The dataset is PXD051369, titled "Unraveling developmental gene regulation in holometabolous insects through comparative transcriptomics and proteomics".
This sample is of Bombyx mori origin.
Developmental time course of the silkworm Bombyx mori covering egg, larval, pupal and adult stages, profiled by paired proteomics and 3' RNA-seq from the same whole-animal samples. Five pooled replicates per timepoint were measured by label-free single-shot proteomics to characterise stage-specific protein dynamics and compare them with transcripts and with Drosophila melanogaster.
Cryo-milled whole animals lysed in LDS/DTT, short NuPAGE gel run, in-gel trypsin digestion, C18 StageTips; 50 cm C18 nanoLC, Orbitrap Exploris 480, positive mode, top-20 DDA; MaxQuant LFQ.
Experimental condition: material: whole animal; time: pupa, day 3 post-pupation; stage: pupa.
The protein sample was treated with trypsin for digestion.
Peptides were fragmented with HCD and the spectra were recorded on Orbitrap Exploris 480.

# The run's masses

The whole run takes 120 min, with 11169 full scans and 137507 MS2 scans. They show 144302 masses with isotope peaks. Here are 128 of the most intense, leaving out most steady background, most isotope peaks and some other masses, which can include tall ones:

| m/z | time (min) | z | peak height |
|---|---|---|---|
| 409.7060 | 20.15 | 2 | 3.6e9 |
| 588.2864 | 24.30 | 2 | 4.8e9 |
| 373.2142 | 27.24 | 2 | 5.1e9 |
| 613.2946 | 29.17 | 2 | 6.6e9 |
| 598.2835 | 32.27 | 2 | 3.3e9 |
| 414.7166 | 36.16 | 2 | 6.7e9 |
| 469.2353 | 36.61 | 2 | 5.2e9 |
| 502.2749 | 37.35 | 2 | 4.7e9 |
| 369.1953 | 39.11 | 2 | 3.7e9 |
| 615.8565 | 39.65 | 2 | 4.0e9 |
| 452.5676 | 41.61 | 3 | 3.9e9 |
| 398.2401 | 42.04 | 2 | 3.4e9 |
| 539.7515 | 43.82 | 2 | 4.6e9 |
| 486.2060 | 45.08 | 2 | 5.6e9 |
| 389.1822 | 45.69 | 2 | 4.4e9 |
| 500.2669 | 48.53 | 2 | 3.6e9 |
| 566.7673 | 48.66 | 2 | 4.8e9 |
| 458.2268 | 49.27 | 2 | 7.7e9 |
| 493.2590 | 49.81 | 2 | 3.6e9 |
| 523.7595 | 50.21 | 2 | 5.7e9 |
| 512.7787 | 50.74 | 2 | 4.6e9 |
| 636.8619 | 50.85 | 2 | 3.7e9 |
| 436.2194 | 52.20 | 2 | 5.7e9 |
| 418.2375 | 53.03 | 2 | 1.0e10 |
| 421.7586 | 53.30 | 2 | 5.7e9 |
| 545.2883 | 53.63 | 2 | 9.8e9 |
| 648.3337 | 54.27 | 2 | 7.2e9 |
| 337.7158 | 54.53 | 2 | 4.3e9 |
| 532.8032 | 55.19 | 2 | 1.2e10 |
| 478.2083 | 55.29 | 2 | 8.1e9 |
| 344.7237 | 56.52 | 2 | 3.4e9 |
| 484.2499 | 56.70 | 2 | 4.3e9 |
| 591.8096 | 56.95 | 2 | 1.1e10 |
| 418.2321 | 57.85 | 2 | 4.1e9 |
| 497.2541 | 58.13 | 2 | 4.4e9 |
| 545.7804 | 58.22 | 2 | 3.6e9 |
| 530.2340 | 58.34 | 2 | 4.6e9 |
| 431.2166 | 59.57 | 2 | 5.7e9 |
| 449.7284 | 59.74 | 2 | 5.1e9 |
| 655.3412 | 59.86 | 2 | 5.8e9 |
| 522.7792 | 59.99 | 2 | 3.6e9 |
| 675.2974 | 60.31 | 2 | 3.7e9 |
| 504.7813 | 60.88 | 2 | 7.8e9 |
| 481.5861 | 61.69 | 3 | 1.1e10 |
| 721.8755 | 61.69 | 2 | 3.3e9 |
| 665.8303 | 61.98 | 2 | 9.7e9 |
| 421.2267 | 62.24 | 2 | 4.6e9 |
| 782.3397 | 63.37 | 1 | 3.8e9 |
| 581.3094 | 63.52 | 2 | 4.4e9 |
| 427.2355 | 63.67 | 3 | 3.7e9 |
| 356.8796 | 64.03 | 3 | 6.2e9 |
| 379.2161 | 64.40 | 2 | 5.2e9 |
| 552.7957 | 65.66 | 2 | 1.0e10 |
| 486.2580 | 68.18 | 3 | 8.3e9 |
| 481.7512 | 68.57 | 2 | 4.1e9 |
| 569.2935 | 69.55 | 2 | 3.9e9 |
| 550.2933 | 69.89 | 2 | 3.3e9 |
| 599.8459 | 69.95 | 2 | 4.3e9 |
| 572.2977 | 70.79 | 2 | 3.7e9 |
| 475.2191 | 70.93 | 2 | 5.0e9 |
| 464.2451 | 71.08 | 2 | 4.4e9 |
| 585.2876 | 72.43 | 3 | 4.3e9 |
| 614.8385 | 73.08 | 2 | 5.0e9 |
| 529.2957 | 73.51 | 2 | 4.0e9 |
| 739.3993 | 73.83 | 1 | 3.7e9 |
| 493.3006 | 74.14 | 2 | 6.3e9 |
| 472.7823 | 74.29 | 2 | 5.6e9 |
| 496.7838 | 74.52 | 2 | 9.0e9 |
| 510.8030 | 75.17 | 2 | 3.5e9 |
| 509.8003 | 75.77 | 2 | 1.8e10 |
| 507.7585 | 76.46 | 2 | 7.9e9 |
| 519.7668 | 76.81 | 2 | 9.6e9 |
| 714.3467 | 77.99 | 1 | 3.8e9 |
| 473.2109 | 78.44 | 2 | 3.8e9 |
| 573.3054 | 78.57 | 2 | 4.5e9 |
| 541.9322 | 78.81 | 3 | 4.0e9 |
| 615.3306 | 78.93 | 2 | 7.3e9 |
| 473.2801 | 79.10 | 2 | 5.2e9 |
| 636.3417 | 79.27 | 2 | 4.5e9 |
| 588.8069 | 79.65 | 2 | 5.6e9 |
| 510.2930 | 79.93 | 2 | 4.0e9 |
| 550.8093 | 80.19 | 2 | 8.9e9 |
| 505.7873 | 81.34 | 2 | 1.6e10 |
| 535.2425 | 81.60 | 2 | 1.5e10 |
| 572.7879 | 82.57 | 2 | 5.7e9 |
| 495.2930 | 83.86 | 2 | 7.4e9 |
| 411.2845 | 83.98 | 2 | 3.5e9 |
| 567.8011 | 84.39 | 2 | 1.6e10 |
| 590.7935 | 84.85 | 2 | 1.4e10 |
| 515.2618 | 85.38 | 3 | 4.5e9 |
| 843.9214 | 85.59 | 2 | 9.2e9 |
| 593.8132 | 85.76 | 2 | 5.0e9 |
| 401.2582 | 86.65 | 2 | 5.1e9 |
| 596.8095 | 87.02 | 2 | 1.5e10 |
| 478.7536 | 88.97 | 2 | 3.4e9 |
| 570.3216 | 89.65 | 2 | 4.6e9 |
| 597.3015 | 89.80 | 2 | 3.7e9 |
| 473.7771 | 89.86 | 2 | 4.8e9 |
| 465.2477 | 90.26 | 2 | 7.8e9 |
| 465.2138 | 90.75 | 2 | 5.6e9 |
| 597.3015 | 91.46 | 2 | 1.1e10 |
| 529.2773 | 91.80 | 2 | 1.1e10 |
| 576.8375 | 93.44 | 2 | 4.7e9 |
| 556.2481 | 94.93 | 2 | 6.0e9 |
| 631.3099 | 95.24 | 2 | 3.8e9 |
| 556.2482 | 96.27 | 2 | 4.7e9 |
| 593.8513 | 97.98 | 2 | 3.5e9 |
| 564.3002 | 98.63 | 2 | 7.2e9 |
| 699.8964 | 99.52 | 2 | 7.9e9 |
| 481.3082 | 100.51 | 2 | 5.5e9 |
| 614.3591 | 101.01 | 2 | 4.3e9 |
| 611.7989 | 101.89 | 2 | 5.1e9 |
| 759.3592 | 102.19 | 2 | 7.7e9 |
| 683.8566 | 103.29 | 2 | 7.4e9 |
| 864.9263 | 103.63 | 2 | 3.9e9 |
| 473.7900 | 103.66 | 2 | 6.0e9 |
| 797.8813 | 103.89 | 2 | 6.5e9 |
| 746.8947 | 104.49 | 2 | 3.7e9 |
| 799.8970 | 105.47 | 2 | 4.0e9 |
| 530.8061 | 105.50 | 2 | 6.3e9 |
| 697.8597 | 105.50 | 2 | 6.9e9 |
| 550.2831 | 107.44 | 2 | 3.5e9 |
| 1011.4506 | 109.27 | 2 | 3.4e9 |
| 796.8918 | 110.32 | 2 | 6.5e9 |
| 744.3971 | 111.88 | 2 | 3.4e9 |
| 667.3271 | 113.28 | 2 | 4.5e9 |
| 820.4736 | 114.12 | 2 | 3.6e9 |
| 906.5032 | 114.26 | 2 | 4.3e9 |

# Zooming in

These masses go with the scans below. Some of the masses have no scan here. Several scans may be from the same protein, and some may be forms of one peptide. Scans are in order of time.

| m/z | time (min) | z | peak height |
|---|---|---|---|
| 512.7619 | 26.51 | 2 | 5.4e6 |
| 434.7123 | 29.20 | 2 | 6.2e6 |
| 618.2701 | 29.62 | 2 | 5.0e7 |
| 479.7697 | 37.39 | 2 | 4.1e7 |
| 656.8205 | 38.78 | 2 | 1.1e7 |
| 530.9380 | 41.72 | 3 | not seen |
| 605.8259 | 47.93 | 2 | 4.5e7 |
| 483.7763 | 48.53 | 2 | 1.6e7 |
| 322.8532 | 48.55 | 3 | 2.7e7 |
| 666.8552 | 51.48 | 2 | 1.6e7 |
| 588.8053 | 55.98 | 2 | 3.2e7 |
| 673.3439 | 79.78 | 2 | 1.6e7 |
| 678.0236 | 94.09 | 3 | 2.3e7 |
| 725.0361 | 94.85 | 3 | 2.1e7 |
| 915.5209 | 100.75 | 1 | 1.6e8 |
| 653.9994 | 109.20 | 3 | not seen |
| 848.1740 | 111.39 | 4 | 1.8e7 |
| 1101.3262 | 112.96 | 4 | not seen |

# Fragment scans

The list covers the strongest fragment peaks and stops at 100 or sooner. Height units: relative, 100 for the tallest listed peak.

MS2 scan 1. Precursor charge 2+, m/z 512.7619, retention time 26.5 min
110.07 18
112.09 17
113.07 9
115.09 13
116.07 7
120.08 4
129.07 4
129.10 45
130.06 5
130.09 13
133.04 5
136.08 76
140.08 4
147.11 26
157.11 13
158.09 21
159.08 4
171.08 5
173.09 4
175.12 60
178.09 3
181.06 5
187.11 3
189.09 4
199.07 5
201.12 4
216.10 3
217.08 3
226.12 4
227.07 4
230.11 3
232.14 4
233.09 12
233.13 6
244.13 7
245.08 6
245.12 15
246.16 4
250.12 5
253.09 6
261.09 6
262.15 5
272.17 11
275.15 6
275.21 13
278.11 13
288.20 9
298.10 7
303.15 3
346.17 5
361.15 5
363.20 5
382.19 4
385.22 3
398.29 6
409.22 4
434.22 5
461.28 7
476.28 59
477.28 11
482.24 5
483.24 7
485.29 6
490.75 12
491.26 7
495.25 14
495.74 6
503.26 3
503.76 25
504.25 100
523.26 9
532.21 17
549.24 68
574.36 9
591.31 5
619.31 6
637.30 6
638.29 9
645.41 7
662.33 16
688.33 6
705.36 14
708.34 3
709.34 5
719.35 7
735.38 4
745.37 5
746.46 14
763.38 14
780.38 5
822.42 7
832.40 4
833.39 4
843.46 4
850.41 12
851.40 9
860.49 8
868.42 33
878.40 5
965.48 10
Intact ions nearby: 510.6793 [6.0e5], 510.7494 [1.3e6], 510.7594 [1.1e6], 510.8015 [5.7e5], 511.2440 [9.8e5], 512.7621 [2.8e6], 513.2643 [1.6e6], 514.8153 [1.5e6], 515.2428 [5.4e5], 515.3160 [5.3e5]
Ranked matches:
1. RYNDLTSR 99%
Peak labels:
| m/z | ion |
|---|---|
| 112.09 | imm(R-NH3) |
| 136.08 | imm(Y) |
| 157.11 | y(1)-H2O |
| 158.09 | y(1)-NH3 |
| 171.08 | int(TS-H2O) |
| 175.12 | y(1) |
| 189.09 | int(TS) |
| 245.12 | y(2)-NH3 |
| 250.12 | int(YN-CO) |
| 262.15 | y(2) |
| 278.11 | int(YN) |
| 303.15 | b(2)-NH3 |
| 346.17 | y(3)-NH3 |
| 363.20 | y(3) |
| 382.19 | b(6)++ |
| 434.22 | b(3) |
| 476.28 | y(4) |
| 503.76 | precursor-H2O++ |
| 504.25 | precursor-NH3++ |
| 532.21 | b(4)-NH3 |
| 549.24 | b(4) |
| 591.31 | y(5) |
| 662.33 | b(5) |
| 688.33 | y(6)-NH3 |
| 705.36 | y(6) |
| 735.38 | a(6) |
| 745.37 | b(6)-H2O |
| 763.38 | b(6) |
| 822.42 | a(7) |
| 832.40 | b(7)-H2O |
| 833.39 | b(7)-NH3 |
| 850.41 | b(7) |
| 868.42 | y(7) |

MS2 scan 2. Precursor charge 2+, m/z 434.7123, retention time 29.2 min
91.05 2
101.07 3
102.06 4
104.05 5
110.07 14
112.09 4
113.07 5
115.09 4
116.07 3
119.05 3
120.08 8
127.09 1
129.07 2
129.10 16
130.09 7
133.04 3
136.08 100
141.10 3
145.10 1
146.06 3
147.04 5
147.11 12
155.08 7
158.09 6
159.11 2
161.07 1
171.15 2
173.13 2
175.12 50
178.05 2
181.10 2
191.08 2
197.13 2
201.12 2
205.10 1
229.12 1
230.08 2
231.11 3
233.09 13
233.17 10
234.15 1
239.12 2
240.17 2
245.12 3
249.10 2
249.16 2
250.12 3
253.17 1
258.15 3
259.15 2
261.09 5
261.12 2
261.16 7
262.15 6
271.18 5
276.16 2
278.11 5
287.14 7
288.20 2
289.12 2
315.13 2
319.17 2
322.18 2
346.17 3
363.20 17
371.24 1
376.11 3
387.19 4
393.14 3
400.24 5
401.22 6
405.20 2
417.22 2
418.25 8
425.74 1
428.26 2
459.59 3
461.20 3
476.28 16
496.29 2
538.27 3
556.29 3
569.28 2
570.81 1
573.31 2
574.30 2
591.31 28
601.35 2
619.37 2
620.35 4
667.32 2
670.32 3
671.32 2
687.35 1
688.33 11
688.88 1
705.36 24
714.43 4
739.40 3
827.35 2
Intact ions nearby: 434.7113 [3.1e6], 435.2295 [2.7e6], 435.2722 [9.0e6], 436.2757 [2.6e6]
Relative to scan 1, this peptide measures about 156.10 Da lighter. Shared peaks include scan 1's y(1), y(2), y(3), y(4), y(5) and y(6). Moved by the same mass: scan 1's b(3) to 278.11 (b(2) here), b(4) to 393.14 (b(3) here).
Ranked matches:
1. YNDLTSR 99%
Peak labels:
| m/z | ion |
|---|---|
| 112.09 | imm(R-NH3) |
| 136.08 | imm(Y) |
| 158.09 | y(1)-NH3 |
| 175.12 | y(1) |
| 201.12 | int(DL-CO) |
| 229.12 | int(DL) |
| 230.08 | int(ND) |
| 245.12 | y(2)-NH3 |
| 250.12 | a(2) |
| 261.09 | b(2)-NH3 |
| 262.15 | y(2) |
| 278.11 | b(2) |
| 346.17 | y(3)-NH3 |
| 363.20 | y(3) |
| 376.11 | b(3)-NH3 |
| 393.14 | b(3) |
| 476.28 | y(4) |
| 573.31 | y(5)-H2O |
| 591.31 | y(5) |
| 687.35 | y(6)-H2O |
| 688.33 | y(6)-NH3 |
| 705.36 | y(6) |

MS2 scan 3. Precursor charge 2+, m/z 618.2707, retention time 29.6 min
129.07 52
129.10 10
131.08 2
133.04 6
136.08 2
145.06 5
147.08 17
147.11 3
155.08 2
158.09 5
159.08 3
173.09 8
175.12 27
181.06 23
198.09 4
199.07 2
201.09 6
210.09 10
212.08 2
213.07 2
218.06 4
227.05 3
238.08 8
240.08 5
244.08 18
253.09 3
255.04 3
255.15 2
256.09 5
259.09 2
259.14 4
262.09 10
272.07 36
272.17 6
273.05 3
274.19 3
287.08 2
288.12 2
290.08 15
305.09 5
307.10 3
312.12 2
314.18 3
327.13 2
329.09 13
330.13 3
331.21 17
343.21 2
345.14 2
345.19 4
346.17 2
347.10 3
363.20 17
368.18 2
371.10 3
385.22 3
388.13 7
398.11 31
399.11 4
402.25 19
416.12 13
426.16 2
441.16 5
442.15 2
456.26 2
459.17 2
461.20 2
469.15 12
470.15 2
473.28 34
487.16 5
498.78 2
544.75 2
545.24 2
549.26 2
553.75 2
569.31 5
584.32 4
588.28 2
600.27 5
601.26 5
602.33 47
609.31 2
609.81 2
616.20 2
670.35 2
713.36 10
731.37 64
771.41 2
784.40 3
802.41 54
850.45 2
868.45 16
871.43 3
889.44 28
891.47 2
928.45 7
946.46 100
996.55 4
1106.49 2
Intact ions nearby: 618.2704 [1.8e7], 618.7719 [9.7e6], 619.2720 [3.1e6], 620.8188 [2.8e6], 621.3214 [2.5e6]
Ranked matches:
1. EC(+57.02)GSAEEAAGVR 99%
Peak labels:
| m/z | ion |
|---|---|
| 129.07 | int(AG) |
| 131.08 | int(SA-CO) |
| 133.04 | imm(C(cam)) |
| 145.06 | int(GS) |
| 158.09 | y(1)-NH3 |
| 159.08 | int(SA) |
| 173.09 | int(AE-CO) |
| 175.12 | y(1) |
| 201.09 | int(AE) |
| 218.06 | int(C(+57.02)G) |
| 259.09 | int(EE) |
| 262.09 | a(2) |
| 272.07 | b(2)-H2O |
| 274.19 | y(2) |
| 287.08 | int(C(+57.02)GS-H2O) |
| 288.12 | int(SAE) |
| 290.08 | b(2) |
| 305.09 | int(C(+57.02)GS) |
| 314.18 | y(3)-NH3 |
| 329.09 | b(3)-H2O |
| 331.21 | y(3) |
| 345.14 | int(GSAE) |
| 347.10 | b(3) |
| 385.22 | y(4)-NH3 |
| 402.25 | y(4) |
| 416.12 | b(4)-H2O |
| 456.26 | y(5)-NH3 |
| 473.28 | y(5) |
| 487.16 | b(5)-H2O |
| 544.75 | y(11)-H2O++ |
| 545.24 | y(11)-NH3++ |
| 553.75 | y(11)++ |
| 584.32 | y(6)-H2O |
| 602.33 | y(6) |
| 713.36 | y(7)-H2O |
| 731.37 | y(7) |
| 784.40 | y(8)-H2O |
| 802.41 | y(8) |
| 871.43 | y(9)-H2O |
| 889.44 | y(9) |
| 928.45 | y(10)-H2O |
| 946.46 | y(10) |
| 1106.49 | y(11) |

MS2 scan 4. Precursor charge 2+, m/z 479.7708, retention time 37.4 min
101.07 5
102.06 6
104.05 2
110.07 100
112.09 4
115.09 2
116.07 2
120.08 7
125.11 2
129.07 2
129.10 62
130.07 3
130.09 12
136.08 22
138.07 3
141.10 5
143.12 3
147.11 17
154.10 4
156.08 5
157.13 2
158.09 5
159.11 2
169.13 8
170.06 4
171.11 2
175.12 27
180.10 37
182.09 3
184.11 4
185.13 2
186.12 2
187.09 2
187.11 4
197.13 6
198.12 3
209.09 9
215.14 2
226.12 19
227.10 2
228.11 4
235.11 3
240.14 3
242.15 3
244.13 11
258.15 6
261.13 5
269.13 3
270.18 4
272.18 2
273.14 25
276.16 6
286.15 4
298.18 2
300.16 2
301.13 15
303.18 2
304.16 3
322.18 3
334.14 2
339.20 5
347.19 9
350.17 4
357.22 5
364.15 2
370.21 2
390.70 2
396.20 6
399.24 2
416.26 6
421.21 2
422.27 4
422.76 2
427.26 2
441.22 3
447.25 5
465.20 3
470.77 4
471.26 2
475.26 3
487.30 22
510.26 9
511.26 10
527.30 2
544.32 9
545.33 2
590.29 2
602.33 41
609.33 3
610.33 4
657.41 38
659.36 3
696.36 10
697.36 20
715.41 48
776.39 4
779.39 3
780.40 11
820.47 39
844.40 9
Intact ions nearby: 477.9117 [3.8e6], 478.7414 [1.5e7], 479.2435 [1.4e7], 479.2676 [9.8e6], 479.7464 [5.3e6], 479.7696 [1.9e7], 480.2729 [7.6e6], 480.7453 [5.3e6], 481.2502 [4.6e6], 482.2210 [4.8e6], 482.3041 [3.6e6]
Ranked matches:
1. DKLDALQR 99%
Peak labels:
| m/z | ion |
|---|---|
| 101.07 | imm(Q) |
| 112.09 | imm(R-NH3) |
| 158.09 | y(1)-NH3 |
| 175.12 | y(1) |
| 226.12 | b(2)-H2O |
| 227.10 | b(2)-NH3 |
| 228.11 | b(4)-NH3++ |
| 244.13 | b(2) |
| 286.15 | y(2)-NH3 |
| 300.16 | int(LDA) |
| 303.18 | y(2) |
| 339.20 | b(3)-H2O |
| 357.22 | b(3) |
| 399.24 | y(3)-NH3 |
| 416.26 | y(3) |
| 470.77 | precursor-H2O++ |
| 471.26 | precursor-NH3++ |
| 487.30 | y(4) |
| 602.33 | y(5) |
| 715.41 | y(6) |
Another precursor seems to contribute: LM(+15.99)SVYAEK, 2+, precursor 478.74. Ions: y(1) 147.11, b(2) 261.13, y(2) 276.16, y(3) 347.19, y(4) 510.26, y(5) 609.33, y(6) 696.36

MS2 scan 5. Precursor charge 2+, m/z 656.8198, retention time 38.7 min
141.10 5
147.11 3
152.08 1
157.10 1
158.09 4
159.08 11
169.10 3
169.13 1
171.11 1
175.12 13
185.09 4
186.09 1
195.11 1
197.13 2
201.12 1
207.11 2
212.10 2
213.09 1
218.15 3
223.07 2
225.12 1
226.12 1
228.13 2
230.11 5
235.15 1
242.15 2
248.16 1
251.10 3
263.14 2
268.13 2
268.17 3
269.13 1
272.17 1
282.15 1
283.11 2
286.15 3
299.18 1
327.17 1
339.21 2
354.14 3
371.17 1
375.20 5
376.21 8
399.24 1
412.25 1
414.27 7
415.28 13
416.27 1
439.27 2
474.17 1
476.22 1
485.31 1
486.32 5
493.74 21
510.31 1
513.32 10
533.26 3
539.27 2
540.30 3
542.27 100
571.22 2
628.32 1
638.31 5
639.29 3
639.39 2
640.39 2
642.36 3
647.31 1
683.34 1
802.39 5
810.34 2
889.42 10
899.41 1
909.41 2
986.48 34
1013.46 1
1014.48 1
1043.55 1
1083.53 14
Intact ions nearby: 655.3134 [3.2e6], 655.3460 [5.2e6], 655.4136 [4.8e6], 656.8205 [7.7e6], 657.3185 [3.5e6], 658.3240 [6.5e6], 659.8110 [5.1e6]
Ranked matches:
1. SAAPPSC(+57.02)EPAAVR 99%
Peak labels:
| m/z | ion |
|---|---|
| 141.10 | int(AP-CO) |
| 157.10 | int(PS-CO) |
| 158.09 | y(1)-NH3 |
| 159.08 | b(2) |
| 169.10 | int(AP) |
| 171.11 | int(AV) |
| 175.12 | y(1) |
| 185.09 | int(PS) |
| 195.11 | int(PP) |
| 212.10 | b(3)-H2O |
| 230.11 | b(3) |
| 242.15 | int(AAV) |
| 282.15 | int(PPS) |
| 327.17 | b(4) |
| 339.21 | int(PAAV) |
| 399.24 | y(4)-NH3 |
| 474.17 | int(PSC(+57.02)E) |
| 493.74 | y(9)++ |
| 513.32 | y(5) |
| 533.26 | y(10)-H2O++ |
| 542.27 | y(10)++ |
| 571.22 | int(PPSC(+57.02)E) |
| 642.36 | y(6) |
| 802.39 | y(7) |
| 889.42 | y(8) |
| 986.48 | y(9) |
| 1083.53 | y(10) |

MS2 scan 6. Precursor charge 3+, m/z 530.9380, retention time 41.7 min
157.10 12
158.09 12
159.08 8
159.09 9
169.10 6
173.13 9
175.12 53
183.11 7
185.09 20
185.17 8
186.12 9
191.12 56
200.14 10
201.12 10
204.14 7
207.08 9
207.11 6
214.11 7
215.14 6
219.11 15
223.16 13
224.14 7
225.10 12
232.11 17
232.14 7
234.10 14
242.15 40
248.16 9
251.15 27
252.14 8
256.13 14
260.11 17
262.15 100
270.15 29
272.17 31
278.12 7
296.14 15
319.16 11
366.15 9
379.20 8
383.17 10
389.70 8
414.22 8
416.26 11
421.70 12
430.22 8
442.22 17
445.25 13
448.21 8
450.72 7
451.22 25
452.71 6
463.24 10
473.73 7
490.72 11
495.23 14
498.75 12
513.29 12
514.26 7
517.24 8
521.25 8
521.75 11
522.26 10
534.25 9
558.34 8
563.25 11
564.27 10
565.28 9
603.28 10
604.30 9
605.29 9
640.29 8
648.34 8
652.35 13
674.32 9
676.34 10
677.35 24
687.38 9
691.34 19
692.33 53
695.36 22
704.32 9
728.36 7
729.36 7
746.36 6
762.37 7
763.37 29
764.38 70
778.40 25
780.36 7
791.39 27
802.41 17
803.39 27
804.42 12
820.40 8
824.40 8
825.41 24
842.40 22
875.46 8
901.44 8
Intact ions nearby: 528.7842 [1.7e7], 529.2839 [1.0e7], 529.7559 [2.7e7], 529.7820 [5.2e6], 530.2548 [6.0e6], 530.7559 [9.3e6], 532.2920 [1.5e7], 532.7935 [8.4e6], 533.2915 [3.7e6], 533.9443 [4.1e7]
Ranked matches: none found

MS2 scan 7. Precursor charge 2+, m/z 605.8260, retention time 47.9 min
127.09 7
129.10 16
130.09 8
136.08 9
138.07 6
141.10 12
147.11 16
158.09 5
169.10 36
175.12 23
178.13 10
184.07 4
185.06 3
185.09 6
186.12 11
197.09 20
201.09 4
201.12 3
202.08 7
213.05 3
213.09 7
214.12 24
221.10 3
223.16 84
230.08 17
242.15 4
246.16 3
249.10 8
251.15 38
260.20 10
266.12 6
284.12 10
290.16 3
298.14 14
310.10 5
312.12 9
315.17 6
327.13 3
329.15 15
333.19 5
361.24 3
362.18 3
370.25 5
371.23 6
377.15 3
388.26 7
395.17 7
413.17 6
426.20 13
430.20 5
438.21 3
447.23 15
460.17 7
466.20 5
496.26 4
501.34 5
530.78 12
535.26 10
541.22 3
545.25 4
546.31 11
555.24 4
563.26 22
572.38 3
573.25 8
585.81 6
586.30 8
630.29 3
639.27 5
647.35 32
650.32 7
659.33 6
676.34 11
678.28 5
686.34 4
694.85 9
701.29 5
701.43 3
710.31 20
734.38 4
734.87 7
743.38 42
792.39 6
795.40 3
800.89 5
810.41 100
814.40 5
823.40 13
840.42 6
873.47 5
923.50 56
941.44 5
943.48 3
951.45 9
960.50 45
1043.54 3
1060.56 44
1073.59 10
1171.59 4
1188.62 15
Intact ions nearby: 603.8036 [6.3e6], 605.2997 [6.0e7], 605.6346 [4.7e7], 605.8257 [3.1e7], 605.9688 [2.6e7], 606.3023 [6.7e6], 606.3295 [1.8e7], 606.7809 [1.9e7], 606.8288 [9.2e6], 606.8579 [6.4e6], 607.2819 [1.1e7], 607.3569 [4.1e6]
Ranked matches:
1. HISGDEALQLK 99%
Peak labels:
| m/z | ion |
|---|---|
| 129.10 | y(1)-H2O |
| 130.09 | y(1)-NH3 |
| 147.11 | y(1) |
| 223.16 | a(2) |
| 251.15 | b(2) |
| 260.20 | y(2) |
| 370.25 | y(3)-H2O |
| 371.23 | y(3)-NH3 |
| 388.26 | y(3) |
| 501.34 | y(4) |
| 572.38 | y(5) |
| 639.27 | b(6) |
| 701.43 | y(6) |
| 710.31 | b(7) |
| 795.40 | a(8) |
| 823.40 | b(8) |
| 873.47 | y(8) |
| 943.48 | y(9)-NH3 |
| 951.45 | b(9) |
| 960.50 | y(9) |
| 1073.59 | y(10) |
Another precursor seems to contribute: VNDPAEQHIYTVNSAR, 3+, precursor 605.30. Ions: y(1) 175.12, b(2) 214.12, y(2) 246.16, b(3) 329.15, y(3) 333.19, b(4) 426.20, y(4) 447.23, y(6) 647.35, y(7) 810.41, y(8) 923.50, y(9) 1060.56, y(10) 1188.62

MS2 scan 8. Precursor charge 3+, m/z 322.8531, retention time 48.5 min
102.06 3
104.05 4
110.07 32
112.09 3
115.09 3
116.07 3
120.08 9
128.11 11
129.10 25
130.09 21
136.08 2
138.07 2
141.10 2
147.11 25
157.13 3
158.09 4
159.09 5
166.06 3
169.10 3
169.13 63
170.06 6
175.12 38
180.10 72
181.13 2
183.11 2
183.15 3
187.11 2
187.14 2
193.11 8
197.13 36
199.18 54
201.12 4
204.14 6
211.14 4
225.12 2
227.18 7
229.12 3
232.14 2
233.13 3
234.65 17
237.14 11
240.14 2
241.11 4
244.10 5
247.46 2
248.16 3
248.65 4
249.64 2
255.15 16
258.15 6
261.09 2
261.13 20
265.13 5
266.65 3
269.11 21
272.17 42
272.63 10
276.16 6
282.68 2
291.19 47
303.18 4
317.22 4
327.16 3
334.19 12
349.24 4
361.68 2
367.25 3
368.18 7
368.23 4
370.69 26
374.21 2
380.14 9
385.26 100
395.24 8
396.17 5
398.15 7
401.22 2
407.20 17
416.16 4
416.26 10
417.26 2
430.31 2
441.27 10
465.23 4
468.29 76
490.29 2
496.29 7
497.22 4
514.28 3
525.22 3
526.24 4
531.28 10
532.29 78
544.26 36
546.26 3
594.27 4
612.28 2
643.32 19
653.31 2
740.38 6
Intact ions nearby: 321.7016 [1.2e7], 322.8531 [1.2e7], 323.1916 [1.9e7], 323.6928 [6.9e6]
Ranked matches:
1. LLPVHMEK 99%
Peak labels:
| m/z | ion |
|---|---|
| 102.06 | imm(E) |
| 104.05 | imm(M) |
| 110.07 | imm(H) |
| 129.10 | y(1)-H2O |
| 130.09 | y(1)-NH3 |
| 147.11 | y(1) |
| 199.18 | a(2) |
| 227.18 | b(2) |
| 247.46 | y(6)+++ |
| 258.15 | y(2)-H2O |
| 272.63 | y(4)++ |
| 276.16 | y(2) |
| 334.19 | int(PVH) |
| 361.68 | y(6)-H2O++ |
| 368.18 | int(VHM) |
| 370.69 | y(6)++ |
| 380.14 | int(HME-H2O) |
| 398.15 | int(HME) |
| 407.20 | y(3) |
| 465.23 | int(PVHM) |
| 497.22 | int(VHME) |
| 526.24 | y(4)-H2O |
| 544.26 | y(4) |
| 594.27 | int(PVHME) |
| 643.32 | y(5) |
| 740.38 | y(6) |

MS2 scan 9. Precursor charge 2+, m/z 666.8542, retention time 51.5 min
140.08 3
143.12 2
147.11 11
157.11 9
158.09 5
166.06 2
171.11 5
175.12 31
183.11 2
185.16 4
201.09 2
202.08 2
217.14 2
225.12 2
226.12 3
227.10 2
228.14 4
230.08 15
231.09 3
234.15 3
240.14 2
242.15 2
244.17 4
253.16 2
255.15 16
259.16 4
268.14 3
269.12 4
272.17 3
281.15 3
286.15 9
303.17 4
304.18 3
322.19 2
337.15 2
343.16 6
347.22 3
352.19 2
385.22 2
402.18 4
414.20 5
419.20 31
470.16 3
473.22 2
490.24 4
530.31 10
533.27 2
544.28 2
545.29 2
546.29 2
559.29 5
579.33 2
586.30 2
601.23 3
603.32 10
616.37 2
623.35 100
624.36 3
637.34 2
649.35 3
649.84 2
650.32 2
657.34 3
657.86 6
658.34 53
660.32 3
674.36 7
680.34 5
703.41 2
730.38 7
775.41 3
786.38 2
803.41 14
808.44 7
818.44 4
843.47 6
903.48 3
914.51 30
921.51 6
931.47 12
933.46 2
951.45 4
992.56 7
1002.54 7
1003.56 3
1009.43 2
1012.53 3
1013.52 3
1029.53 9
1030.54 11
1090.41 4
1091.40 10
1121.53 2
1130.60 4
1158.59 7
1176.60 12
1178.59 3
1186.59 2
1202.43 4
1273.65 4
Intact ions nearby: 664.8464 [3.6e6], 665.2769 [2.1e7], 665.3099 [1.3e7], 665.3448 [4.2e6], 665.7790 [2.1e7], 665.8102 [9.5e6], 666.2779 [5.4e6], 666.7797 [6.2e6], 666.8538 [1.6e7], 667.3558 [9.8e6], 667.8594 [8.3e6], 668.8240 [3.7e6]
Ranked matches:
1. RFDAIAEQVQR 99%
Peak labels:
| m/z | ion |
|---|---|
| 157.11 | y(1)-H2O |
| 158.09 | y(1)-NH3 |
| 175.12 | y(1) |
| 201.09 | int(AE) |
| 228.14 | int(QV) |
| 286.15 | y(2)-NH3 |
| 304.18 | b(2) |
| 385.22 | y(3)-NH3 |
| 402.18 | b(3)-NH3 |
| 419.20 | b(3) |
| 473.22 | b(4)-NH3 |
| 490.24 | b(4) |
| 530.31 | y(4) |
| 586.30 | b(5)-NH3 |
| 603.32 | b(5) |
| 657.34 | b(6)-NH3 |
| 658.34 | precursor-NH3++ |
| 674.36 | b(6) |
| 730.38 | y(6) |
| 775.41 | a(7) |
| 786.38 | b(7)-NH3 |
| 803.41 | b(7) |
| 843.47 | y(7) |
| 914.51 | y(8) |
| 931.47 | b(8) |
| 1002.54 | a(9) |
| 1012.53 | b(9)-H2O |
| 1029.53 | y(9) |
| 1030.54 | b(9) |
| 1130.60 | a(10) |
| 1158.59 | b(10) |
| 1176.60 | y(10) |

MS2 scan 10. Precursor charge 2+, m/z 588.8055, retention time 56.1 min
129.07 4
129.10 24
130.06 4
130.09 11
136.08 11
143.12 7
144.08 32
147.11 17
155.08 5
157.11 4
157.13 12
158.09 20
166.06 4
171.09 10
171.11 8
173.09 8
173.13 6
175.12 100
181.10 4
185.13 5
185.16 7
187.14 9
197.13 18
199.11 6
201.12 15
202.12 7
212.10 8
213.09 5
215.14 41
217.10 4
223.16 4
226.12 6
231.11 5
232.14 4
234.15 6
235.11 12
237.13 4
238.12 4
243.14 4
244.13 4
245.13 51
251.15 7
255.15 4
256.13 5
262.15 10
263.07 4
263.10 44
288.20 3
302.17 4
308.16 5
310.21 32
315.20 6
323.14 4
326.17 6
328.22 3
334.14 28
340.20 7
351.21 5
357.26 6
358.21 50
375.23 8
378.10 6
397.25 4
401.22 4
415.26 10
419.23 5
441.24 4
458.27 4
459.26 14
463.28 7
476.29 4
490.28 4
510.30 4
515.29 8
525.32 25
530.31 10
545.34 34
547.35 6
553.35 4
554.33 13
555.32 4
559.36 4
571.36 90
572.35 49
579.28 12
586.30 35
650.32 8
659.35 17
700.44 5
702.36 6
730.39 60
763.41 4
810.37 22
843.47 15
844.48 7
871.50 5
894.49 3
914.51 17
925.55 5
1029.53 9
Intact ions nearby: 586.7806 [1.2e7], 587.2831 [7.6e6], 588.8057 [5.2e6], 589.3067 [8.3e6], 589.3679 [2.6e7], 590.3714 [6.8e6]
Against scan 9, this peptide measures about 156.10 Da lighter. The peaks in common include scan 9's y(1), y(4), y(6), y(7), y(8) and y(9). Moved by the same mass: scan 9's b(3) to 263.10 (b(2) here), b(4) to 334.14 (b(3) here).
Ranked matches:
1. FDAIAEQVQR 99%
Peak labels:
| m/z | ion |
|---|---|
| 157.11 | y(1)-H2O |
| 158.09 | y(1)-NH3 |
| 175.12 | y(1) |
| 235.11 | a(2) |
| 263.10 | b(2) |
| 334.14 | b(3) |
| 530.31 | y(4) |
| 659.35 | y(5) |
| 730.39 | y(6) |
| 843.47 | y(7) |
| 914.51 | y(8) |
| 1029.53 | y(9) |

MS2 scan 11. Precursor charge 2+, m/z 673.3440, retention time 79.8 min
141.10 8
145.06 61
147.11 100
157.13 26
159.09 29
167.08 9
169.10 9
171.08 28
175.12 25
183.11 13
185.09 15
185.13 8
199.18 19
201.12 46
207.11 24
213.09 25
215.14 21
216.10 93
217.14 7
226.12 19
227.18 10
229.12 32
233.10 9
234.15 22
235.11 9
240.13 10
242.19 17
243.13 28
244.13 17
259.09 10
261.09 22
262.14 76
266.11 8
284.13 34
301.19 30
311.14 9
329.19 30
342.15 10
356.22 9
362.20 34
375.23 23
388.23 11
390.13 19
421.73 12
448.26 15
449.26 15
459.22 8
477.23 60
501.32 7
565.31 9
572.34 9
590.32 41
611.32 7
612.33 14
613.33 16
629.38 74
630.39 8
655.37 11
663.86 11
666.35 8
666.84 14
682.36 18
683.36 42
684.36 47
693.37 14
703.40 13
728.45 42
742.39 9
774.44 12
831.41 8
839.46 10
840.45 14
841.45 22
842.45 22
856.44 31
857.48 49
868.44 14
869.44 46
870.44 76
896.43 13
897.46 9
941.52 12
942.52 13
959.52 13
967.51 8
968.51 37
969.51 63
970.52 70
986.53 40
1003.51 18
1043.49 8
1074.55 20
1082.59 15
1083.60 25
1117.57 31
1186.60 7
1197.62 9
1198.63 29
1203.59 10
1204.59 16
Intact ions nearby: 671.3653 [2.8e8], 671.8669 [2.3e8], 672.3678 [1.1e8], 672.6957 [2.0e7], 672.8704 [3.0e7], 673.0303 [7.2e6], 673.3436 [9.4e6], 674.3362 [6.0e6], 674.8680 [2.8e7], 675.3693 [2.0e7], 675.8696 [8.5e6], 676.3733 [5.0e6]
Ranked matches:
1. EVMEEVGALAAAR 99%
Peak labels:
| m/z | ion |
|---|---|
| 175.12 | y(1) |
| 201.12 | a(2) |
| 229.12 | b(2) |
| 342.15 | b(3)-H2O |
| 388.23 | y(4) |
| 390.13 | int(MEE) |
| 501.32 | y(5) |
| 572.34 | y(6) |
| 629.38 | y(7) |
| 728.45 | y(8) |
| 839.46 | y(9)-H2O |
| 840.45 | y(9)-NH3 |
| 857.48 | y(9) |
| 968.51 | y(10)-H2O |
| 969.51 | y(10)-NH3 |
| 970.52 | y(10)-NH3 M+1 |
| 986.53 | y(10) |
| 1117.57 | y(11) |
| 1198.63 | y(12)-H2O |

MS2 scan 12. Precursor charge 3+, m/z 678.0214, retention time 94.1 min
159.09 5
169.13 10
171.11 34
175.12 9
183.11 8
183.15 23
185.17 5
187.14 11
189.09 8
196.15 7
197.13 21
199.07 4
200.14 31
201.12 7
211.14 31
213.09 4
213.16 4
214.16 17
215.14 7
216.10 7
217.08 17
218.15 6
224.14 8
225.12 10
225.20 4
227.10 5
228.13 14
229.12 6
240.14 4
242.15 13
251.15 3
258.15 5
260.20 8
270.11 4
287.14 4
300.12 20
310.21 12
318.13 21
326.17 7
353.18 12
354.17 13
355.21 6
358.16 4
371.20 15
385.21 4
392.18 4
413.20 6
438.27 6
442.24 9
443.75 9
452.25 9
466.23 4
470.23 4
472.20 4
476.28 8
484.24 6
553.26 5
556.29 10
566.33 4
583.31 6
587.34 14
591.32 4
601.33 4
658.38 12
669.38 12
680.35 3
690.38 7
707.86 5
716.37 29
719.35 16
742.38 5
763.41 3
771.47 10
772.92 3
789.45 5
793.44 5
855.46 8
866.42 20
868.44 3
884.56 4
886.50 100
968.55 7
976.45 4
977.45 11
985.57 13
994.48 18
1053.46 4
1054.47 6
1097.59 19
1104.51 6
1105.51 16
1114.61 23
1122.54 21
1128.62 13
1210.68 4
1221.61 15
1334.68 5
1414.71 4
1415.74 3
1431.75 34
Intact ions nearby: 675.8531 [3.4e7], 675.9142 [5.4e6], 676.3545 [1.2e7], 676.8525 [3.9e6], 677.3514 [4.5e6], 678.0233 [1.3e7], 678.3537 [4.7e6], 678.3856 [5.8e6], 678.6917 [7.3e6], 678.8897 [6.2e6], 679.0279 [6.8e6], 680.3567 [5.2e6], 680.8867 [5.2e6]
Ranked matches:
1. VASETLPLVQQFYNSHAK 99%
Peak labels:
| m/z | ion |
|---|---|
| 171.11 | b(2) |
| 200.14 | y(2)-H2O |
| 201.12 | y(2)-NH3 |
| 218.15 | y(2) |
| 240.14 | b(3)-H2O |
| 258.15 | b(3) |
| 300.12 | int(SET-H2O) |
| 310.21 | int(PLV) |
| 318.13 | int(SET) |
| 355.21 | y(3) |
| 438.27 | int(PLVQ) |
| 442.24 | y(4) |
| 470.23 | b(5)-H2O |
| 553.26 | y(9)-NH3++ |
| 556.29 | y(5) |
| 566.33 | int(PLVQQ) |
| 583.31 | b(6)-H2O |
| 601.33 | b(6) |
| 707.86 | y(12)-NH3++ |
| 716.37 | y(12)++ |
| 719.35 | y(6) |
| 772.92 | y(13)++ |
| 793.44 | b(8)-H2O |
| 866.42 | y(7) |
| 977.45 | y(8)-NH3 |
| 994.48 | y(8) |
| 1105.51 | y(9)-NH3 |
| 1122.54 | y(9) |
| 1221.61 | y(10) |
| 1334.68 | y(11) |
| 1414.71 | y(12)-NH3 |
| 1431.75 | y(12) |

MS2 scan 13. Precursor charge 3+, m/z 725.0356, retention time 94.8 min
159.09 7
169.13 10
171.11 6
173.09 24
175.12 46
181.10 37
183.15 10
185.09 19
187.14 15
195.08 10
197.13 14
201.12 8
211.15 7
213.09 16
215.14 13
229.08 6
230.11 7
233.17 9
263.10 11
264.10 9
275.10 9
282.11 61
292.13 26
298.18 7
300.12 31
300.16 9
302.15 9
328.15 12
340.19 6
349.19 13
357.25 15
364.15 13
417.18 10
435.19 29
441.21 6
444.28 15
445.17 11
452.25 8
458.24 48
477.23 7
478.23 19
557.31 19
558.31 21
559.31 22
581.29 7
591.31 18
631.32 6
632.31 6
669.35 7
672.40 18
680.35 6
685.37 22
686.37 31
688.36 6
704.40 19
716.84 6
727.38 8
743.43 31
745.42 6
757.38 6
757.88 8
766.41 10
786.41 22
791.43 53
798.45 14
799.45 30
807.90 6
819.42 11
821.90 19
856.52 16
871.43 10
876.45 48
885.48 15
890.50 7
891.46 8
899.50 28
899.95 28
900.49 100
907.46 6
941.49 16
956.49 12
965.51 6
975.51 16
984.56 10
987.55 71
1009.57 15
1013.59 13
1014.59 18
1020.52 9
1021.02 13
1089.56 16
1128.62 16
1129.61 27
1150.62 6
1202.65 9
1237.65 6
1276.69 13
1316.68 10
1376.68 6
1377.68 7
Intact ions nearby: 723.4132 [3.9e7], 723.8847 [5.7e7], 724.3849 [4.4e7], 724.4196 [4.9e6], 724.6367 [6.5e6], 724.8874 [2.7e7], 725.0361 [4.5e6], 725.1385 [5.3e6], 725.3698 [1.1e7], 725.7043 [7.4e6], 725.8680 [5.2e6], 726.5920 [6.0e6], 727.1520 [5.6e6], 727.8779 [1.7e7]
Ranked matches:
1. YQTLVDHNLNVGDLLESSR 99%
Peak labels:
| m/z | ion |
|---|---|
| 175.12 | y(1) |
| 275.10 | b(2)-NH3 |
| 292.13 | b(2) |
| 349.19 | y(3) |
| 477.23 | b(8)-H2O++ |
| 478.23 | y(4) |
| 591.31 | y(5) |
| 704.40 | y(6) |
| 727.38 | y(13)++ |
| 819.42 | y(7) |
| 876.45 | y(8) |
| 941.49 | y(17)++ |
| 956.49 | b(17)++ |
| 975.51 | y(9) |
| 1089.56 | y(10) |
| 1202.65 | y(11) |
| 1316.68 | y(12) |
Another precursor seems to contribute: RTQLTGEVVYNDHEVGLQIALDSPIK, 4+, precursor 724.64. Ions: y(3) 357.25, y(4) 444.28, y(5) 559.31, y(6) 672.40, y(7) 743.43, b(7) 786.41, y(8) 856.52, b(8) 885.48, b(12) 1376.68

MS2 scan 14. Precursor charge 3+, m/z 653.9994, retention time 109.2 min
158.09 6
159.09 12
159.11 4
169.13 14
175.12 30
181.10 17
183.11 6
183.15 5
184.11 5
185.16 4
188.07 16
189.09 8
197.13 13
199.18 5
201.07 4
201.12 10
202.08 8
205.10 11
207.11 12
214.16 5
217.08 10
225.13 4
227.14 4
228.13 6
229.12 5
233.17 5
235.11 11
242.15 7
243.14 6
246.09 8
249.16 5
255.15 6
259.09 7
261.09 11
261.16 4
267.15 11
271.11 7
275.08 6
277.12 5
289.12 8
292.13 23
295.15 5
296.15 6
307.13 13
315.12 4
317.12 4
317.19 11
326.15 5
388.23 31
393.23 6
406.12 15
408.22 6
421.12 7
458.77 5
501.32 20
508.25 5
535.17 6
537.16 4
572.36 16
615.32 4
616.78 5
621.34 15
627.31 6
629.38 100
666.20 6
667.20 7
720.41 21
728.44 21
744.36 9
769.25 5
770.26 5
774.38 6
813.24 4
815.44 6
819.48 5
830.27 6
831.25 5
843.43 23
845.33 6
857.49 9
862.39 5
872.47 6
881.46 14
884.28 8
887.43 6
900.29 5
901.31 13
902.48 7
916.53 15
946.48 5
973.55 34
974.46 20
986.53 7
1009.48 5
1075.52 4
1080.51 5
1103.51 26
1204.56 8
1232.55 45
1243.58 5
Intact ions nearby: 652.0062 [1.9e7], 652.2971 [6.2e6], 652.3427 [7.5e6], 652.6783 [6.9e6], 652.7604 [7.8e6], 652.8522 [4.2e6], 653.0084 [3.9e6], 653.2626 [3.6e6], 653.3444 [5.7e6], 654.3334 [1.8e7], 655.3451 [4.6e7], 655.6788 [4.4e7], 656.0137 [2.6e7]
Against scan 11, the neutral mass is about 614.30 Da heavier. Shared peaks include that scan's y(1), y(4), y(5), y(6), y(7), y(8), y(9) and y(10). Shifted by that mass: scan 11's b(2) to 843.43 (b(7) here).
Ranked matches:
1. SEELREVMEEVGALAAAR 99%
Peak labels:
| m/z | ion |
|---|---|
| 158.09 | y(1)-NH3 |
| 175.12 | y(1) |
| 189.09 | a(2) |
| 217.08 | b(2) |
| 228.13 | int(VGA) |
| 242.15 | int(GAL) |
| 317.19 | y(3) |
| 388.23 | y(4) |
| 501.32 | y(5) |
| 572.36 | y(6) |
| 615.32 | b(5) |
| 616.78 | b(10)++ |
| 629.38 | y(7) |
| 728.44 | y(8) |
| 744.36 | b(6) |
| 843.43 | b(7) |
| 857.49 | y(9) |
| 872.47 | y(16)++ |
| 974.46 | b(8) |
| 986.53 | y(10) |
| 1103.51 | b(9) |
| 1204.56 | a(10) |
| 1232.55 | b(10) |

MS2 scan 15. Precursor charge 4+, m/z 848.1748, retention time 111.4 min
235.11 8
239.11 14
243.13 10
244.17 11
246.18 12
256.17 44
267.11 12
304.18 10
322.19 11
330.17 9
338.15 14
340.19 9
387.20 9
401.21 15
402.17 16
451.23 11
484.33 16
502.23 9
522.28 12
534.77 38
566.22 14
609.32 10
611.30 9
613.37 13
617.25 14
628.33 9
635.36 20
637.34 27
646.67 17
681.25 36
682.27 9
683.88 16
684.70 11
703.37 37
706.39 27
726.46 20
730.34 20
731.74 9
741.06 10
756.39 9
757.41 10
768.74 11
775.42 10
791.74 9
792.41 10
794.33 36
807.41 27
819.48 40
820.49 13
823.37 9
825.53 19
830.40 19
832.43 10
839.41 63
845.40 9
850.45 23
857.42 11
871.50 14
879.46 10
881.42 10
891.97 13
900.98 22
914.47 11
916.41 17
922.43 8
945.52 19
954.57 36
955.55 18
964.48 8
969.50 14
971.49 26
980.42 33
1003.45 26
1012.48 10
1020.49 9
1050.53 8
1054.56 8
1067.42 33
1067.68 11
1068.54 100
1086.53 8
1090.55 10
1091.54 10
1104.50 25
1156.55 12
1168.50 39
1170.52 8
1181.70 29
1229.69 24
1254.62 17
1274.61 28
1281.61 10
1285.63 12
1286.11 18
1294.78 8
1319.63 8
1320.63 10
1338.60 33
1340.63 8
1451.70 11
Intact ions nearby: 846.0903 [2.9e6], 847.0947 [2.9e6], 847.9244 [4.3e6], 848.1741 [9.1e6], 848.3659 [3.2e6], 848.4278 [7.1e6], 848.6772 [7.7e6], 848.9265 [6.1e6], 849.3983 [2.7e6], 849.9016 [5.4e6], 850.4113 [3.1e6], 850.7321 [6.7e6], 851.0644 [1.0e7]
Ranked matches:
1. LAALEHALPLAEHFADTHLGLTSWLDDM(+15.99)ER with an M+1 precursor 99%
Peak labels:
| m/z | ion |
|---|---|
| 256.17 | b(3) |
| 322.19 | int(HAL) |
| 338.15 | int(EHA) |
| 387.20 | y(3)-CH4SO |
| 502.23 | y(4)-CH4SO |
| 566.22 | y(4) |
| 635.36 | b(6) |
| 646.67 | b(18)+++ |
| 681.25 | y(5) |
| 683.88 | b(13)++ |
| 703.37 | b(20)+++ |
| 706.39 | b(7) |
| 730.34 | y(6)-CH4SO |
| 741.06 | b(21)+++ |
| 757.41 | b(14)++ |
| 794.33 | y(6) |
| 819.48 | b(8) |
| 845.40 | y(14)++ |
| 850.45 | b(16)++ |
| 857.42 | y(22)+++ |
| 891.97 | b(17)-H2O++ |
| 900.98 | b(17)++ |
| 964.48 | y(25)+++ |
| 969.50 | b(18)++ |
| 980.42 | y(7) |
| 1003.45 | y(17)-NH3++ |
| 1054.56 | b(20)++ |
| 1104.50 | y(9)-CH4SO |
| 1168.50 | y(9) |
| 1229.69 | b(12) |
| 1274.61 | y(11)-CH4SO |
| 1338.60 | y(11) |
| 1451.70 | y(12) |

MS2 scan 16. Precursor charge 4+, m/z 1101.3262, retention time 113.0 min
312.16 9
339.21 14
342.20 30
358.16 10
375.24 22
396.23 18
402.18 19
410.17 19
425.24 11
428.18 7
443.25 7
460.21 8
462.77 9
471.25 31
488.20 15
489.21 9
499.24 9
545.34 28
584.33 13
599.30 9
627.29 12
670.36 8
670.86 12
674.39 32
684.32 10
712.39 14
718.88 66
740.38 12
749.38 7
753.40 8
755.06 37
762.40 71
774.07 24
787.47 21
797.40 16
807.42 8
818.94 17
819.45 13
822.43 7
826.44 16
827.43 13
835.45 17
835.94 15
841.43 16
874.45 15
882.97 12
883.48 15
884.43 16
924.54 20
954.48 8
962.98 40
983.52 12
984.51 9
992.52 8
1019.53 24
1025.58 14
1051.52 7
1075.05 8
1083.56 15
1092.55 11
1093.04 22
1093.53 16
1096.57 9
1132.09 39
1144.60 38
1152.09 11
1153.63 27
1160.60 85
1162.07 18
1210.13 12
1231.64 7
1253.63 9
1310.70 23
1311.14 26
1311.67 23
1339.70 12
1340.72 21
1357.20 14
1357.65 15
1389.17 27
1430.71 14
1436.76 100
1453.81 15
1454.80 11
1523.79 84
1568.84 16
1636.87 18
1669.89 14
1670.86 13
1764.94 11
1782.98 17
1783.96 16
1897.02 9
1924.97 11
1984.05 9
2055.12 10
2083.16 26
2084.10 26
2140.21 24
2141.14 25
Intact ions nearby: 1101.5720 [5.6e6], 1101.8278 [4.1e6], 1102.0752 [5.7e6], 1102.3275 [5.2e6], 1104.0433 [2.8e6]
Ranked matches:
1. LEVELQEFRPVLDTINSVGPQLC(+57.02)QISPGEGATHIEGIVTR 99%
Peak labels:
| m/z | ion |
|---|---|
| 339.21 | int(PQL) |
| 342.20 | b(3) |
| 358.16 | int(EVE) |
| 375.24 | y(3) |
| 396.23 | int(GPQL) |
| 402.18 | int(QLC(+57.02)) |
| 425.24 | int(PVLD) |
| 443.25 | a(4) |
| 462.77 | y(8)++ |
| 471.25 | b(4) |
| 489.21 | int(C(+57.02)QIS) |
| 545.34 | y(5) |
| 584.33 | b(5) |
| 627.29 | int(PQLC(+57.02)Q) |
| 670.36 | y(13)++ |
| 670.86 | b(11)++ |
| 674.39 | y(6) |
| 712.39 | b(6) |
| 718.88 | y(14)++ |
| 740.38 | int(PQLC(+57.02)QI) |
| 753.40 | y(15)-H2O++ |
| 755.06 | y(21)+++ |
| 762.40 | y(15)++ |
| 774.07 | y(22)+++ |
| 787.47 | y(7) |
| 818.94 | y(16)++ |
| 826.44 | b(14)-H2O++ |
| 835.45 | b(14)++ |
| 841.43 | b(7) |
| 874.45 | y(17)-NH3++ |
| 882.97 | y(17)++ |
| 883.48 | b(15)-NH3++ |
| 924.54 | y(8) |
| 954.48 | y(18)-NH3++ |
| 962.98 | y(18)++ |
| 983.52 | b(17)-H2O++ |
| 992.52 | b(17)++ |
| 1019.53 | y(19)++ |
| 1025.58 | y(9) |
| 1075.05 | y(20)-NH3++ |
| 1083.56 | y(20)++ |
| 1132.09 | y(21)++ |
| 1144.60 | b(9) |
| 1152.09 | y(22)-NH3++ |
| 1153.63 | y(11) |
| 1160.60 | y(22)++ |
| 1210.13 | y(23)++ |
| 1253.63 | y(24)++ |
| 1310.70 | b(23)-H2O++ |
| 1339.70 | y(13) |
| 1340.72 | b(11) |
| 1436.76 | y(14) |
| 1453.81 | b(12) |
| 1523.79 | y(15) |
| 1568.84 | b(13) |
| 1636.87 | y(16) |
| 1669.89 | b(14) |
| 1764.94 | y(17) |
| 1782.98 | b(15) |
| 1897.02 | b(16) |
| 1924.97 | y(18) |
| 1984.05 | b(17) |

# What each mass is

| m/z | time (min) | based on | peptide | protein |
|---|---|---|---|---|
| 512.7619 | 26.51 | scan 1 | RYNDLTSR | Microtubule-actin cross-linking factor 1 (A0A8R2M5C6) |
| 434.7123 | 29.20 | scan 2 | YNDLTSR | Microtubule-actin cross-linking factor 1 (A0A8R2M5C6) |
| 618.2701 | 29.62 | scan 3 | EC(+57.02)GSAEEAAGVR | Microtubule-actin cross-linking factor 1 (A0A8R2M5C6) |
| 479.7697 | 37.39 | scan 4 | DKLDALQR | Microtubule-actin cross-linking factor 1 (A0A8R2M5C6) |
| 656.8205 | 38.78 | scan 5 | SAAPPSC(+57.02)EPAAVR | Microtubule-actin cross-linking factor 1 (A0A8R2M5C6) |
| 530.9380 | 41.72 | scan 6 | no label | - |
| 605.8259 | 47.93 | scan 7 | HISGDEALQLK | Microtubule-actin cross-linking factor 1 (A0A8R2M5C6) |
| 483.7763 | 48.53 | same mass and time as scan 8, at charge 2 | LLPVHMEK | Microtubule-actin cross-linking factor 1 (A0A8R2M5C6) |
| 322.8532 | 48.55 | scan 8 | LLPVHMEK | Microtubule-actin cross-linking factor 1 (A0A8R2M5C6) |
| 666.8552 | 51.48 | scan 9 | RFDAIAEQVQR | Microtubule-actin cross-linking factor 1 (A0A8R2M5C6) |
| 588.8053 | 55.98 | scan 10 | FDAIAEQVQR | Microtubule-actin cross-linking factor 1 (A0A8R2M5C6) |
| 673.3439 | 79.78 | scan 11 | EVMEEVGALAAAR | Microtubule-actin cross-linking factor 1 (A0A8R2M5C6) |
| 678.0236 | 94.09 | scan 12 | VASETLPLVQQFYNSHAK | Microtubule-actin cross-linking factor 1 (A0A8R2M5C6) |
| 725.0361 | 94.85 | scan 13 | YQTLVDHNLNVGDLLESSR | Microtubule-actin cross-linking factor 1 (A0A8R2M5C6) |
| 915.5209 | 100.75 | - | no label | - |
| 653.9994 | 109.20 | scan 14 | SEELREVMEEVGALAAAR | Microtubule-actin cross-linking factor 1 (A0A8R2M5C6) |
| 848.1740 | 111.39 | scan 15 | LAALEHALPLAEHFADTHLGLTSWLDDM(+15.99)ER with an M+1 precursor | Microtubule-actin cross-linking factor 1 (A0A8R2M5C6) |
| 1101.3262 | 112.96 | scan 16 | LEVELQEFRPVLDTINSVGPQLC(+57.02)QISPGEGATHIEGIVTR | Microtubule-actin cross-linking factor 1 (A0A8R2M5C6) |

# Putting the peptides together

- Scans 1, 2, 3, 4, 5, 7, 8, 9, 10, 11, 12, 13, 14, 15 and 16: 15 peptides of Microtubule-actin cross-linking factor 1 (A0A8R2M5C6). These scans cover residues 7282-7300, 7329-7336, 7371-7397, 7404-7421, 7446-7485, 7489-7499, 7534-7546, 7579-7590 and 7593-7640 of its 9504 residues.